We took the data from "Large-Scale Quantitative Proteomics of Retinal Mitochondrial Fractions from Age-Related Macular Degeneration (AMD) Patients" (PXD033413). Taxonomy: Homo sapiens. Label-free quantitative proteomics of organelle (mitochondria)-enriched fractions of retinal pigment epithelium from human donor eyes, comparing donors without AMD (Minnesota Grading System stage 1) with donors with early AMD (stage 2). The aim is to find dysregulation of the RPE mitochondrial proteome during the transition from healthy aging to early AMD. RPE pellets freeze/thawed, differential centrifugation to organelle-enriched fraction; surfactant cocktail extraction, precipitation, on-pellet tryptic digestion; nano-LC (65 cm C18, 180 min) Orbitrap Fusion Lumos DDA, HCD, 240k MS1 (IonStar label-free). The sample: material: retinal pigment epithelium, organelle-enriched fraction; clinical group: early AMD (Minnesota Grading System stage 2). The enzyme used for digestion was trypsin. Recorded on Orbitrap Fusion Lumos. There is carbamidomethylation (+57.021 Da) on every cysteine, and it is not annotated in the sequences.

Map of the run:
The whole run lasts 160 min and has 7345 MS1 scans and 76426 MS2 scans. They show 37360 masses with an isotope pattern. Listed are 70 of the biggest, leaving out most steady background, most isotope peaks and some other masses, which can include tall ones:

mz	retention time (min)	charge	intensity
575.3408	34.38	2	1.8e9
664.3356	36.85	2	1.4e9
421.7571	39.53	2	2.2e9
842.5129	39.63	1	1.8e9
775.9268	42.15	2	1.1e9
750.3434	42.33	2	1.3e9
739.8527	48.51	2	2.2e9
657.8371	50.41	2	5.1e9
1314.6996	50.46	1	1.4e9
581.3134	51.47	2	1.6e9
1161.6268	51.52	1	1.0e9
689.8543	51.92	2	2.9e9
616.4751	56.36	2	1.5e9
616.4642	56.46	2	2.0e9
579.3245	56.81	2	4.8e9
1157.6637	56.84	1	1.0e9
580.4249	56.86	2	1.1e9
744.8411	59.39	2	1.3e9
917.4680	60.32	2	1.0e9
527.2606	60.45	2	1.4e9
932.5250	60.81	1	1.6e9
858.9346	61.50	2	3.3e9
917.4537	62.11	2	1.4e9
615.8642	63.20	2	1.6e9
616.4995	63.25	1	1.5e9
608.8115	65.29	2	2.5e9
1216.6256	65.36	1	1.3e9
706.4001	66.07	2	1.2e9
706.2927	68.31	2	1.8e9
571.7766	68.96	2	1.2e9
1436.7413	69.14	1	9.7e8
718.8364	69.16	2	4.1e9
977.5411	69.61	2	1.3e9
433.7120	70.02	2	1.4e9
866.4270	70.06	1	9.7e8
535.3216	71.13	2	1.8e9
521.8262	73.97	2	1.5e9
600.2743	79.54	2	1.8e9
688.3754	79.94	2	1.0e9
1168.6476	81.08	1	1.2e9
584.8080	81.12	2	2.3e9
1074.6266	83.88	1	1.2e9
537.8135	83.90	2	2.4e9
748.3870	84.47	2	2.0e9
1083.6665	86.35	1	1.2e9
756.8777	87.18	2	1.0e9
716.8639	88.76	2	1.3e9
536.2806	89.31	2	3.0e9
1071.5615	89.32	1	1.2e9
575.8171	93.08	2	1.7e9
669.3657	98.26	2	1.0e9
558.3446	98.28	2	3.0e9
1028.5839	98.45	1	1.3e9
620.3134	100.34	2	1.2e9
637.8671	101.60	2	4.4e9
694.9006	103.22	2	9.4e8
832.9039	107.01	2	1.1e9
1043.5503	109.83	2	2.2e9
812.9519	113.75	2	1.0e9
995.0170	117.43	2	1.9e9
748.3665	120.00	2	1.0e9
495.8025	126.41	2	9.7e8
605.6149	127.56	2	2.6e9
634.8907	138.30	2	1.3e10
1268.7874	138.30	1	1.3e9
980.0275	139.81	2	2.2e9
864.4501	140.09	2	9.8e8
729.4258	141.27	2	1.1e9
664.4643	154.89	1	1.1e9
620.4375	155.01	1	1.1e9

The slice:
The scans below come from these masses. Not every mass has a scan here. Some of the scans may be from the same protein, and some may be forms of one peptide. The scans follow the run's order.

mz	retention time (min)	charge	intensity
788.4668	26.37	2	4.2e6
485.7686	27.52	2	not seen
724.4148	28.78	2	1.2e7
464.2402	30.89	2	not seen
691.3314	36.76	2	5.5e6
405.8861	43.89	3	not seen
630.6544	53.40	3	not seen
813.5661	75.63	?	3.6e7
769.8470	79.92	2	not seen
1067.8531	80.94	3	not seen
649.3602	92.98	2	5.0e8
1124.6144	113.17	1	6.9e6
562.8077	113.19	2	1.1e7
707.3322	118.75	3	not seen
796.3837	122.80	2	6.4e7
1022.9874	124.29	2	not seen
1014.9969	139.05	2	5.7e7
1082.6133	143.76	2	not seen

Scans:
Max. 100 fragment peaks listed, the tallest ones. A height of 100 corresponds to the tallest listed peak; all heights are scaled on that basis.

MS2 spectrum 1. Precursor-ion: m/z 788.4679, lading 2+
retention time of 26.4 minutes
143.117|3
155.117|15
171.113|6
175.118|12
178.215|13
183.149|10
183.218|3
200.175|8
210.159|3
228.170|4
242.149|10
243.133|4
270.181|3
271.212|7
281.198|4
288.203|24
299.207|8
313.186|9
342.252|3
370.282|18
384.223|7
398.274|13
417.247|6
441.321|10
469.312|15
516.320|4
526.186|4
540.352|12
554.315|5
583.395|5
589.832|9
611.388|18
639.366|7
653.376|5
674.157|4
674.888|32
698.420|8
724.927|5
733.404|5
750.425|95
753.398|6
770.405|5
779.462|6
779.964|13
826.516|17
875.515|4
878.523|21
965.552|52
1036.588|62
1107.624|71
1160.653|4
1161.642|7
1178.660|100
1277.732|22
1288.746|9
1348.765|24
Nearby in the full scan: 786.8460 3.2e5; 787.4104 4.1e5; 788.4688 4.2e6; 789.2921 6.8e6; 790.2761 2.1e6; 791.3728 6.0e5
Likeliest peptide: KVAVAAASKPHVEIR
How sure: near certain, 99%
Protein: Cellular retinoic acid-binding protein 1 (CRABP1, P29762)
Assigned peaks:
143.117,internal VA-CO
171.113,internal VA
175.118,y1+
200.175,a2+
210.159,b2-H2O+
228.170,b2+
242.149,internal AVA
243.133,internal EI
270.181,internal VAV
271.212,a3+
281.198,b3-H2O+
288.203,y2+
299.207,b3+
313.186,internal SKP
370.282,a4+
384.223,internal ASKP
398.274,b4+
417.247,y3+
441.321,a5+
469.312,b5+
516.320,y4+
540.352,b6+
554.315,y10++
583.395,a7+
589.832,y11++
611.388,b7+
639.366,y12++
653.376,y5+
674.888,y13++
698.420,b8+
733.404,y6-NH3+
750.425,y6+
779.462,precursor-H2O++
779.964,precursor-NH3++
826.516,b9+
878.523,y7+
965.552,y8+
1036.588,y9+
1107.624,y10+
1160.653,y11-H2O+
1161.642,y11-NH3+
1178.660,y11+
1277.732,y12+
1288.746,b13+
1348.765,y13+

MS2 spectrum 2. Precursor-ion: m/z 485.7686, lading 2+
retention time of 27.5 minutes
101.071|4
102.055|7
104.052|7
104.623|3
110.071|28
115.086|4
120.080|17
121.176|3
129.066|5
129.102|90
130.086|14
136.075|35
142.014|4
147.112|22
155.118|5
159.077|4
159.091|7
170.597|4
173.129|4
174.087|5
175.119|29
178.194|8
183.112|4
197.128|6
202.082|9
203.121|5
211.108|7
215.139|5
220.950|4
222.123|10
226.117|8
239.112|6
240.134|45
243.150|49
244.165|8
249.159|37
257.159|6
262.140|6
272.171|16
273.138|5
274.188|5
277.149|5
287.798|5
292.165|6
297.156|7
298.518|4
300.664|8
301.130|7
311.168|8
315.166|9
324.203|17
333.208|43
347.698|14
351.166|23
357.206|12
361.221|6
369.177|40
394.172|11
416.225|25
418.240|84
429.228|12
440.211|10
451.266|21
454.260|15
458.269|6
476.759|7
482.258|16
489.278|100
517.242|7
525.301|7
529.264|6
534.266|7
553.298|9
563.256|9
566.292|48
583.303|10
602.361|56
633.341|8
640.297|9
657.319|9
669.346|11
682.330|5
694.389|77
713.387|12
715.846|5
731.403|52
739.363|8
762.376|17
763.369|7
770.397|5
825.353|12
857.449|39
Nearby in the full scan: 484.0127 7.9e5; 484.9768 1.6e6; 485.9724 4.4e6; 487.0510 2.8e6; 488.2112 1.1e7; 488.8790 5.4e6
Likeliest peptide: (-17.03)-QKELAGSVR
How sure: near certain, 99%
Protein: Testis-expressed protein 2 (TEX2, Q8IWB9)
Assigned peaks:
101.071,immonium Q
102.055,immonium E
175.119,y1+
222.123,b2-H2O+
240.134,b2+
257.159,y2-NH3+
274.188,y2+
277.149,b5++
315.166,internal AGSV
351.166,b3-H2O+
361.221,y3+
369.177,b3+
418.240,y4+
476.759,precursor-H2O++
482.258,b4+
489.278,y5+
525.301,a5+
553.298,b5+
602.361,y6+
713.387,y7-H2O+
731.403,y7+

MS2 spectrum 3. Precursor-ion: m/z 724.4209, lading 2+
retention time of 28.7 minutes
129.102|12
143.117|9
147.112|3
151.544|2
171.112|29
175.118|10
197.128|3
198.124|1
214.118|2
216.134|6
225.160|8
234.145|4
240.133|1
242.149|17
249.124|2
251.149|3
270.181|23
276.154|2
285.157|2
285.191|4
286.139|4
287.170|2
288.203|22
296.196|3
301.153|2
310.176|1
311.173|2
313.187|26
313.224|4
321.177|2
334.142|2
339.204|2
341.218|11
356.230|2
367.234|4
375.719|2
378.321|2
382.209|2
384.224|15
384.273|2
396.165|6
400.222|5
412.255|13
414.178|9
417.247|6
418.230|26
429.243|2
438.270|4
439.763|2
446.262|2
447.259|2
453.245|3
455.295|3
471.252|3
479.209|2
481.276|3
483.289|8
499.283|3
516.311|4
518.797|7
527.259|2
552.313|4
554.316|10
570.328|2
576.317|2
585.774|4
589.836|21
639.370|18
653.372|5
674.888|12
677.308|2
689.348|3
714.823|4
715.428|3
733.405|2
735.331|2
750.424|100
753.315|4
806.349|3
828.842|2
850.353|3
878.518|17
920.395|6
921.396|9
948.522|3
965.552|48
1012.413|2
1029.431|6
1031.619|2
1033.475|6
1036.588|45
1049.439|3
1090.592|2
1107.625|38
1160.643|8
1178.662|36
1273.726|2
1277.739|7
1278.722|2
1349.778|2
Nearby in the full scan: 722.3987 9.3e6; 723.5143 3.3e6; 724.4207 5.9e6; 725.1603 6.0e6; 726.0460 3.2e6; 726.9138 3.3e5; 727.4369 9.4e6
Compared with scan 1, this peptide measures about 128.09 Da lighter. Shared peaks include that scan's y9+, y10+, y10++, y11+, y11++, y12+, y12++ and y13++. Moved by the same mass: scan 1's b3+ to 171.112 (b2+ here), b4+ to 270.181 (b3+ here), b5+ to 341.218 (b4+ here), b6+ to 412.255 (b5+ here), b7+ to 483.289 (b6+ here).
Likeliest peptide: VAVAAASKPHVEIR
How sure: near certain, 99%
Protein: Cellular retinoic acid-binding protein 1 (CRABP1, P29762)
Assigned peaks:
143.117,a2+
171.112,b2+
175.118,y1+
198.124,internal SK-H2O
214.118,internal AAA
216.134,internal SK
242.149,internal AVA
270.181,b3+
287.170,internal ASK
288.203,y2+
301.153,internal AAAS
313.187,internal SKP
313.224,a4+
341.218,b4+
384.224,internal ASKP
400.222,y3-NH3+
412.255,b5+
417.247,y3+
439.763,y7++
455.295,a6+
483.289,b6+
499.283,y4-NH3+
516.311,y4+
518.797,y9++
552.313,b7-H2O+
554.316,y10++
570.328,b7+
576.317,internal PHVEI
589.836,y11++
639.370,y12++
653.372,y5+
674.888,y13++
733.405,y6-NH3+
750.424,y6+
878.518,y7+
948.522,y8-NH3+
965.552,y8+
1036.588,y9+
1090.592,y10-NH3+
1107.625,y10+
1160.643,b12+
1178.662,y11+
1273.726,b13+
1277.739,y12+
Probably co-isolated: EFHLNESGDPSSK, charge 2, m/z 723.83; its peaks: y1+ 147.112, y2+ 234.145, y3+ 321.177, b3+ 414.178, y4+ 418.230, b4+ 527.259, y7+ 677.308, y8+ 806.349, y9+ 920.395, b9+ 1029.431, y10+ 1033.475

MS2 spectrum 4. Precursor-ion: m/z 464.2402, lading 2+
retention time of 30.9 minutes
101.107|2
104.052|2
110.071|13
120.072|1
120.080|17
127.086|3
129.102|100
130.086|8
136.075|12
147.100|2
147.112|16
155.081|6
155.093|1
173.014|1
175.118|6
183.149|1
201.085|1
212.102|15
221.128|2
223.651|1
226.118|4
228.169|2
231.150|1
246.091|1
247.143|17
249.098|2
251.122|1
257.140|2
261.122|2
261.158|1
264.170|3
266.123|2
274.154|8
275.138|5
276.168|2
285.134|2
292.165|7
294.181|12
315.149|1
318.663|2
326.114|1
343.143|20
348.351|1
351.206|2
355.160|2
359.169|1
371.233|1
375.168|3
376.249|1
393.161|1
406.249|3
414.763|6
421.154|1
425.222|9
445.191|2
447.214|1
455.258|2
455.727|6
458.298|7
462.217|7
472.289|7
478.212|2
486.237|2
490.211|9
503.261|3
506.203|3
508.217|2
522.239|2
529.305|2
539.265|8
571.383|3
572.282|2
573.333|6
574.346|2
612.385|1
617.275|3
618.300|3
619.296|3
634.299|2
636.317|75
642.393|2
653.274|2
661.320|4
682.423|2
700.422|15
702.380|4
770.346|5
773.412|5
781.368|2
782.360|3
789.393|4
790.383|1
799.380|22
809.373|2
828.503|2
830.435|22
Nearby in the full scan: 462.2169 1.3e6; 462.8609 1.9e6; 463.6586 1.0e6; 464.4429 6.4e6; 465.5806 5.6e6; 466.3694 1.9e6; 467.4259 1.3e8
Likeliest peptide: KYPNMFK
How sure: near certain, 99%
Protein: Adenosylhomocysteinase 3 (AHCYL2, Q96HN2)
Assigned peaks:
101.107,a1+
104.052,immonium M
120.080,immonium F
129.102,y1-H2O+
130.086,y1-NH3+
136.075,immonium Y
147.112,y1+
264.170,a2+
274.154,b2-H2O+
275.138,b2-NH3+
276.168,y2-H2O+
292.165,b2+
294.181,y2+
318.663,y5++
343.143,internal PNM
375.168,internal YPN
393.161,internal NMF
425.222,y3+
455.727,precursor-NH3++
486.237,b4-NH3+
490.211,internal PNMF
503.261,b4+
506.203,internal YPNM
522.239,y4-NH3+
539.265,y4+
617.275,b5-NH3+
619.296,y5-NH3+
634.299,b5+
636.317,y5+
781.368,b6+
782.360,y6-NH3+
799.380,y6+

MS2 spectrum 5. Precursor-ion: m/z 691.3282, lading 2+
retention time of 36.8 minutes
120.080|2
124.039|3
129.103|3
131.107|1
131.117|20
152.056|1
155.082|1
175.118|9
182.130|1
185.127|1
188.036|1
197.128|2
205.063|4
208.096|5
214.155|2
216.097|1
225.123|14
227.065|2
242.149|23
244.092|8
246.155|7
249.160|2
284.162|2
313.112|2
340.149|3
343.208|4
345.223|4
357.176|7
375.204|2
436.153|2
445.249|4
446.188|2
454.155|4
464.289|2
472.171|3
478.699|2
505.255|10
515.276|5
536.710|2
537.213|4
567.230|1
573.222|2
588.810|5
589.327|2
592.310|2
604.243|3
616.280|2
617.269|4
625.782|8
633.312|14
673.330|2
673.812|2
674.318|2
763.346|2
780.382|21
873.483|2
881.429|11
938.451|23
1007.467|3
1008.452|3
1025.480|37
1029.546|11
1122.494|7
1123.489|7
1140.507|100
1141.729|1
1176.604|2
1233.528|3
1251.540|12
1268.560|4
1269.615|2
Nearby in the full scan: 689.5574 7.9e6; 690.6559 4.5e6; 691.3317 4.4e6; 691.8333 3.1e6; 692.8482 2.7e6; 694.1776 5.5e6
Likeliest peptide: LQDSGTFQCVAR
How sure: near certain, 99%
Protein: Inactive tyrosine-protein kinase 7 (PTK7, Q13308)
Assigned peaks:
120.080,immonium F
175.118,y1+
214.155,a2+
216.097,internal QD-CO
225.123,b2-NH3+
242.149,b2+
244.092,internal QD
246.155,y2+
340.149,b3-NH3+
345.223,y3+
357.176,b3+
505.255,y4+
537.213,internal TFQC
616.280,y5-NH3+
625.782,y11-H2O++
633.312,y5+
763.346,y6-NH3+
780.382,y6+
881.429,y7+
938.451,y8+
1007.467,y9-H2O+
1008.452,y9-NH3+
1025.480,y9+
1122.494,y10-H2O+
1123.489,y10-NH3+
1140.507,y10+
1251.540,y11-NH3+
1268.560,y11+

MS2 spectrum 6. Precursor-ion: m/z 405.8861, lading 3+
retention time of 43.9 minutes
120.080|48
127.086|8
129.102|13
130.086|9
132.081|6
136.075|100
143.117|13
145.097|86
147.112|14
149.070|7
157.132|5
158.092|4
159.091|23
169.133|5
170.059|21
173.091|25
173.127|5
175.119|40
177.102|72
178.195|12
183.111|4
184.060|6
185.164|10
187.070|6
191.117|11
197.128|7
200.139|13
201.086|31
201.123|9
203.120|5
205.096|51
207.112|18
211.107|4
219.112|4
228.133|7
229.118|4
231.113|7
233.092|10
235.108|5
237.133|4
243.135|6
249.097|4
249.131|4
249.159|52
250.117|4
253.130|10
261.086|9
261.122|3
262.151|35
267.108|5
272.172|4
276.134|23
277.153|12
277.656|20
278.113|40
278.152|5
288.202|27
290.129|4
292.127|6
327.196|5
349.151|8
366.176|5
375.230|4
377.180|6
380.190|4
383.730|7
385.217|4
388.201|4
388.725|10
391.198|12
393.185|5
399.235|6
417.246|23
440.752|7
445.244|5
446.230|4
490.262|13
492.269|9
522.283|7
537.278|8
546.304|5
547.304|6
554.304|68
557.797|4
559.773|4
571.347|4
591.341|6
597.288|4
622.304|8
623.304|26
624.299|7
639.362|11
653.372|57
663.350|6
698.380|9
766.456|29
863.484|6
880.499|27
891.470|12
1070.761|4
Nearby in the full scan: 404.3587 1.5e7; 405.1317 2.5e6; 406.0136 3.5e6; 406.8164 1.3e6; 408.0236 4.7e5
Likeliest peptide: TAYNLVHELR
How sure: near certain, 99%
Protein: Trafficking protein particle complex subunit 11 (TRAPPC11, Q7Z392)
Assigned peaks:
136.075,immonium Y
145.097,a2+
158.092,y1-NH3+
173.091,b2+
175.119,y1+
277.656,y4++
288.202,y2+
349.151,internal AYN
366.176,internal VHE
380.190,internal HEL
383.730,y6++
391.198,b7-H2O++
399.235,y3-H2O+
417.246,y3+
440.752,y7++
490.262,internal YNLV
522.283,y8++
537.278,y4-NH3+
554.304,y4+
557.797,y9++
653.372,y5+
766.456,y6+
880.499,y7+

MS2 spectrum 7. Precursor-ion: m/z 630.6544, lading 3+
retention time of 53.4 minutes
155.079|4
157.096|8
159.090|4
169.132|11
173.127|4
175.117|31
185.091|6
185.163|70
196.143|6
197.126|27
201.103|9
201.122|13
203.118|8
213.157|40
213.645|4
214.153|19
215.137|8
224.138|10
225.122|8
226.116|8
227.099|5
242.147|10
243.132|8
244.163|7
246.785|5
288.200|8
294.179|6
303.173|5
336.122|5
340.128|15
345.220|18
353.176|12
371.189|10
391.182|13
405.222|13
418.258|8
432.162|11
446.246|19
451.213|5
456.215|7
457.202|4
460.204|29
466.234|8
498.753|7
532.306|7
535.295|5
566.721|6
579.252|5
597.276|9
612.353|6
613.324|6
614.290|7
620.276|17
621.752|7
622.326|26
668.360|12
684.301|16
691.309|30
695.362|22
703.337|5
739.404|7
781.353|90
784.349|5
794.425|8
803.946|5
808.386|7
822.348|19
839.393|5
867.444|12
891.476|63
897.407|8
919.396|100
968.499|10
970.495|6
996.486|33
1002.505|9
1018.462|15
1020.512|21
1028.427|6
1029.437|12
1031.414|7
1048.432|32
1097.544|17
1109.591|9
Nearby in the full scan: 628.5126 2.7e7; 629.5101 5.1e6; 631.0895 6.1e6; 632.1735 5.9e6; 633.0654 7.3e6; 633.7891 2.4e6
Likeliest peptide: VLSRPN(+0.98)AQELPSMYQR
How sure: very likely, 95%
Protein: Prohibitin-2 (PHB2, Q99623)
Assigned peaks:
175.117,y1+
185.163,a2+
213.157,b2+
303.173,y2+
353.176,internal QEL-H2O
371.189,internal QEL
391.182,y6++
456.215,internal SRPN(+0.98)
466.234,y3+
498.753,b9++
597.276,y4+
668.360,b6+
684.301,y5+
739.404,b7+
781.353,y6+
839.393,y14++
867.444,b8+
968.499,a9+
996.486,b9+
1109.591,b10+

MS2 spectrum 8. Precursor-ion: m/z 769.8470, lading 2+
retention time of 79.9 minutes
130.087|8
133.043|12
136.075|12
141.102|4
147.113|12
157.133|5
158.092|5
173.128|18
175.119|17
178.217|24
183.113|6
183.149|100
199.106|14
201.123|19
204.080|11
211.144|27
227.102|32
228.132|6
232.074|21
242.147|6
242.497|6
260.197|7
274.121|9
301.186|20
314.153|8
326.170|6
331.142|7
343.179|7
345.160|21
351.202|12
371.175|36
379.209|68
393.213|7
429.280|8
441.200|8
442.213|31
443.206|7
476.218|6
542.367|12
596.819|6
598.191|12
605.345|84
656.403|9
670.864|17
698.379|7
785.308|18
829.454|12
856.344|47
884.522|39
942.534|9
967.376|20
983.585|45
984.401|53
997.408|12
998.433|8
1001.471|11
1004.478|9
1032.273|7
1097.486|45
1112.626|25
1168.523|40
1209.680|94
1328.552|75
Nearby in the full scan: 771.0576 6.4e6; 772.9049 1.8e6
Likeliest peptide: PICALQACMDGFR
How sure: near certain, 99%
Protein: Adenosylhomocysteinase 3 (AHCYL2, Q96HN2) (or a close relative)
Assigned peaks:
133.043,immonium C(cam)
158.092,y1-NH3+
175.119,y1+
183.149,a2+
204.080,internal CA-CO
211.144,b2+
232.074,internal CA
274.121,internal IC
343.179,a3+
345.160,internal ICA
371.175,b3+
379.209,y3+
442.213,b4+
785.308,y6+
856.344,y7+
967.376,y8-NH3+
984.401,y8+
1097.486,y9+
1168.523,y10+
1328.552,y11+

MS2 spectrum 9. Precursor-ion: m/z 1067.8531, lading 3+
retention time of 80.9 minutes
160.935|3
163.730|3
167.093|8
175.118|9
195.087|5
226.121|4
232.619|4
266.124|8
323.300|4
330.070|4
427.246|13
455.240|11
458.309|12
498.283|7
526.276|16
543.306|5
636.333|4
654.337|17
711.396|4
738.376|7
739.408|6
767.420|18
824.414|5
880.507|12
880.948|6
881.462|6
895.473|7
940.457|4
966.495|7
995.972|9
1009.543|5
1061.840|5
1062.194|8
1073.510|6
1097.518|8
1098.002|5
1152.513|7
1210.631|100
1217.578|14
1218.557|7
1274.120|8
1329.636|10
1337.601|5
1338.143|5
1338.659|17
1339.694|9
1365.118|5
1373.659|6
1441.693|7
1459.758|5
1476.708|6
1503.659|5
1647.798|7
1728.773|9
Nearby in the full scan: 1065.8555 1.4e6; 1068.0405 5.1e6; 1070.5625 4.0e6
Likeliest peptide: LFGHAQLIQSDDDIGDHQPFANAHDVLAR via the M+1 peak
How sure: very likely, 90%
Protein: Transmembrane protein 9B (TMEM9B, Q9NQ34)
Assigned peaks:
167.093,internal GH-CO
175.118,y1+
195.087,internal GH
226.121,internal QP
266.124,internal HQ
427.246,a4+
455.240,b4+
458.309,y4+
498.283,a5+
526.276,b5+
636.333,b6-H2O+
654.337,b6+
738.376,y13++
767.420,b7+
824.414,y15++
880.507,b8+
880.948,y16++
895.473,y8+
966.495,y9+
995.972,b18++
1061.840,precursor-NH3+++
1152.513,y21-NH3++
1210.631,b11+
1217.578,y22++
1274.120,y23++
1329.636,y24-NH3++
1338.143,y24++
1373.659,y25++
1647.798,y15+

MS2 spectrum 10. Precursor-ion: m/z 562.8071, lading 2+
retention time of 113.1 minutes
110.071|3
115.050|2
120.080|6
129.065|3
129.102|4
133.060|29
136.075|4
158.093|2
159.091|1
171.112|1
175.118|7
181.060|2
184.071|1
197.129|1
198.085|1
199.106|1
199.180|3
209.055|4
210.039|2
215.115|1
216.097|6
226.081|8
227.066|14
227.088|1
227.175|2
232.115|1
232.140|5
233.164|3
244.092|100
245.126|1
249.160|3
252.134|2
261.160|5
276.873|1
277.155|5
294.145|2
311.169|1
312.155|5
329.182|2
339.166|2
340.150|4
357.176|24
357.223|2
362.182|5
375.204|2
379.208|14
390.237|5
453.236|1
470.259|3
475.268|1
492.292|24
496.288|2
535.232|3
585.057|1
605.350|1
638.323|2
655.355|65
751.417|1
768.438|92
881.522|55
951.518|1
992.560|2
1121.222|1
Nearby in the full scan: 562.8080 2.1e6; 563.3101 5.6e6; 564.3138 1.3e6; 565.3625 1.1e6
Likeliest peptide: DQILYLFGR
How sure: near certain, 99%
Protein: Testis-expressed protein 2 (TEX2, Q8IWB9)
Assigned peaks:
120.080,immonium F
136.075,immonium Y
158.093,y1-NH3+
175.118,y1+
199.180,internal IL-CO
215.115,y2-NH3+
216.097,a2+
226.081,b2-H2O+
227.066,b2-NH3+
227.175,internal IL
232.140,y2+
233.164,internal LF-CO
244.092,b2+
249.160,internal LY-CO
261.160,internal LF
277.155,internal LY
329.182,a3+
339.166,b3-H2O+
340.150,b3-NH3+
357.176,b3+
362.182,y3-NH3+
379.208,y3+
390.237,internal ILY
453.236,b4-NH3+
470.259,b4+
475.268,y4-NH3+
492.292,y4+
638.323,y5-NH3+
655.355,y5+
751.417,y6-NH3+
768.438,y6+
881.522,y7+
992.560,y8-NH3+

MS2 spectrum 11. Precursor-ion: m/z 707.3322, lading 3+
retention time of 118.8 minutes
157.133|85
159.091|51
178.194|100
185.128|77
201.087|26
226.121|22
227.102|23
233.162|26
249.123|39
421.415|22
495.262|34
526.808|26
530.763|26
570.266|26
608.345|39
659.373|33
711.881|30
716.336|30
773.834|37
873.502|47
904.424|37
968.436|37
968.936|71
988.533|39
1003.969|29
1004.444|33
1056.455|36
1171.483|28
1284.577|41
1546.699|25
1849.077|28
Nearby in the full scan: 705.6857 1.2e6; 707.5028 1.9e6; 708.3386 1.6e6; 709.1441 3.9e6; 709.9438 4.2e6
Likeliest peptide: LAEFIDFLDKNDEEYMK
How sure: near certain, 99%
Protein: GDP-fucose protein O-fucosyltransferase 4 (FUT11, Q495W5)
Assigned peaks:
157.133,a2+
185.128,b2+
570.266,y4+
716.336,y11++
773.834,y12++
968.436,y15++
968.936,y15++ M+1
1003.969,y16++
1056.455,y8+
1171.483,y9+
1284.577,y10+
1546.699,y12+

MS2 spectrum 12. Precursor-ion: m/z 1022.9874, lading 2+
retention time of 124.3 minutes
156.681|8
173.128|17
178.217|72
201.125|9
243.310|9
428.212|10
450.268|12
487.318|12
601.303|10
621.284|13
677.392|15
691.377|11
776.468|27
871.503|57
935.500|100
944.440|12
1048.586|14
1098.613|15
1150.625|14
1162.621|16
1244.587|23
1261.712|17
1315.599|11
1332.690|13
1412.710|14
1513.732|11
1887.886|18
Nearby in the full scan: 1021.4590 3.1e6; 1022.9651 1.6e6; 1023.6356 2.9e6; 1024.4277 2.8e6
Likeliest peptide: SLDGMESYNLPFGM(+15.99)NIIK
How sure: very likely, 90%
Protein: Solute carrier family 23 member 2 (SLC23A2, Q9UGH3)
Assigned peaks:
173.128,a2+
201.125,b2+
487.318,y4+
691.377,y6+
871.503,y8-CH4SO+
935.500,y8+
1048.586,y9+
1162.621,y10+
1412.710,y12+
Probably co-isolated: EAGFPPGVVNIVPGYGPTAGAAISSHMDIDK, charge 3, m/z 1023.18; its peaks: y5+ 621.284, y12+ 1244.587, y15+ 1513.732, y19+ 1887.886

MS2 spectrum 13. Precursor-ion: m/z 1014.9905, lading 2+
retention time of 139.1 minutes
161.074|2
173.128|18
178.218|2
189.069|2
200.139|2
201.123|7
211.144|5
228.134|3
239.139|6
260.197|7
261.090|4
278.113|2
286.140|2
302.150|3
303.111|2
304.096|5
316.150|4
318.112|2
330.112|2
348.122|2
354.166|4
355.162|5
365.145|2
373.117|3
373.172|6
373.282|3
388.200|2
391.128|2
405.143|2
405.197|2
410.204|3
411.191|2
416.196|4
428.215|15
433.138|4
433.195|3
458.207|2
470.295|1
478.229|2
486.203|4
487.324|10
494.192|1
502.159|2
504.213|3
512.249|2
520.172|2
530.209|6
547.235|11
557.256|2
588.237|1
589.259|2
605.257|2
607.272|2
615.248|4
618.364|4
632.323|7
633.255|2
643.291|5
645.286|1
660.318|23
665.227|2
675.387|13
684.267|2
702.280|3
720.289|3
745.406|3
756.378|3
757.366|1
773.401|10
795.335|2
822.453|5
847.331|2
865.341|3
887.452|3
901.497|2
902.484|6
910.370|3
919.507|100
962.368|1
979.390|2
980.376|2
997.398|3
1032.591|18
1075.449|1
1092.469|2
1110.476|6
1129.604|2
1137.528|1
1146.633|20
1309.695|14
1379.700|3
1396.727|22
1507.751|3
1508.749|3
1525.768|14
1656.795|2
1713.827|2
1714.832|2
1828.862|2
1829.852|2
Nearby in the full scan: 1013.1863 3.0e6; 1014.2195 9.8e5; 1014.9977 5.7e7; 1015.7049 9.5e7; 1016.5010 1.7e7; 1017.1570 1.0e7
Against scan 12, this peptide measures about 15.99 Da lighter. Shared peaks include scan 12's b2+ and y4+. Moved by the same mass: scan 12's y6+ to 675.387, y8+ to 919.507, y9+ to 1032.591, y10+ to 1146.633, y12+ to 1396.727.
Likeliest peptide: SLDGMESYNLPFGMNIIK
How sure: near certain, 99%
Protein: Solute carrier family 23 member 2 (SLC23A2, Q9UGH3)
Assigned peaks:
161.074,internal GM-CO
173.128,a2+
189.069,internal GM
200.139,internal NL-CO
201.123,b2+
211.144,internal LP
228.134,internal NL
260.197,y2+
261.090,internal ME
278.113,internal YN
286.140,internal LDG
302.150,internal PFG
303.111,internal GMN
304.096,internal DGM
316.150,b3+
318.112,internal GME
330.112,internal MES-H2O
348.122,internal MES
355.162,b4-H2O+
365.145,internal SYN
373.172,b4+
373.282,y3+
405.143,internal GMES
416.196,internal GMNI
433.138,internal DGME
470.295,y4-NH3+
478.229,internal SYNL
486.203,b5-H2O+
487.324,y4+
494.192,internal ESYN
504.213,b5+
547.235,internal PFGMN
605.257,a6+
615.248,b6-H2O+
618.364,y5+
633.255,b6+
660.318,internal PFGMNI
675.387,y6+
702.280,b7-H2O+
720.289,b7+
822.453,y7+
865.341,b8-H2O+
902.484,y8-NH3+
919.507,y8+
979.390,b9-H2O+
980.376,b9-NH3+
997.398,b9+
1032.591,y9+
1092.469,b10-H2O+
1110.476,b10+
1129.604,y10-NH3+
1146.633,y10+
1309.695,y11+
1379.700,y12-NH3+
1396.727,y12+
1507.751,y13-H2O+
1508.749,y13-NH3+
1525.768,y13+
1713.827,y15+
1714.832,y15+ M+1
1828.862,y16+
1829.852,y16+ M+1

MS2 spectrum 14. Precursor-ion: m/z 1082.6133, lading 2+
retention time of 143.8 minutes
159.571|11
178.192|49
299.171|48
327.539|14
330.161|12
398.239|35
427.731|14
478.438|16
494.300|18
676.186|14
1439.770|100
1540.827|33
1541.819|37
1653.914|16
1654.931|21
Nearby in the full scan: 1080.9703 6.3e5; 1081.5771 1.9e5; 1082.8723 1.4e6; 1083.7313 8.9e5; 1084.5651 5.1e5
Likeliest peptide: GLQVLLTPVLANILEADQEK
How sure: very likely, 90%
Protein: Serine/threonine-protein kinase TBK1 (TBK1, Q9UHD2)
Assigned peaks:
299.171,b3+
398.239,b4+
494.300,b5-NH3+
1439.770,y13+
1540.827,y14+
1541.819,y14+ M+1
1653.914,y15+
1654.931,y15+ M+1

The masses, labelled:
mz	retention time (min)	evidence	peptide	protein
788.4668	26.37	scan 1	KVAVAAASKPHVEIR	CRABP1
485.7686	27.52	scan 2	(-17.03)-QKELAGSVR	TEX2
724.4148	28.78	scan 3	VAVAAASKPHVEIR	CRABP1
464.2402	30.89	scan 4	KYPNMFK	AHCYL2
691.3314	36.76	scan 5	LQDSGTFQCVAR	PTK7
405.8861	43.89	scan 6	TAYNLVHELR	TRAPPC11
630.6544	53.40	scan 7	VLSRPN(+0.98)AQELPSMYQR	PHB2
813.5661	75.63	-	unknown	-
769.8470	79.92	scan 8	PICALQACMDGFR	AHCYL2 (or a close relative)
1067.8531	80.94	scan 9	LFGHAQLIQSDDDIGDHQPFANAHDVLAR via the M+1 peak	TMEM9B
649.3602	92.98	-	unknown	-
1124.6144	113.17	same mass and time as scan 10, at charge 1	DQILYLFGR	TEX2
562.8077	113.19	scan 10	DQILYLFGR	TEX2
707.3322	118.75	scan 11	LAEFIDFLDKNDEEYMK	FUT11
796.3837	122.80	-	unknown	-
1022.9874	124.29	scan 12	SLDGMESYNLPFGM(+15.99)NIIK	SLC23A2
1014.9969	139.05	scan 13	SLDGMESYNLPFGMNIIK	SLC23A2
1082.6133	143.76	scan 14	GLQVLLTPVLANILEADQEK	TBK1

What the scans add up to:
- Scans 1 and 3: 2 peptides of Cellular retinoic acid-binding protein 1 (CRABP1, P29762). These scans cover residues 31-45 of its 137 residues.
- Scans 2 and 10: 2 peptides of Testis-expressed protein 2 (TEX2, Q8IWB9). These scans cover residues 684-692 and 761-769 of its 1127 residues.
- Scans 4 and 8: 2 peptides of Adenosylhomocysteinase 3 (AHCYL2, Q96HN2). These scans cover residues 321-327 and 425-437 of its 611 residues. 1 of the peptides could also come from a close relative.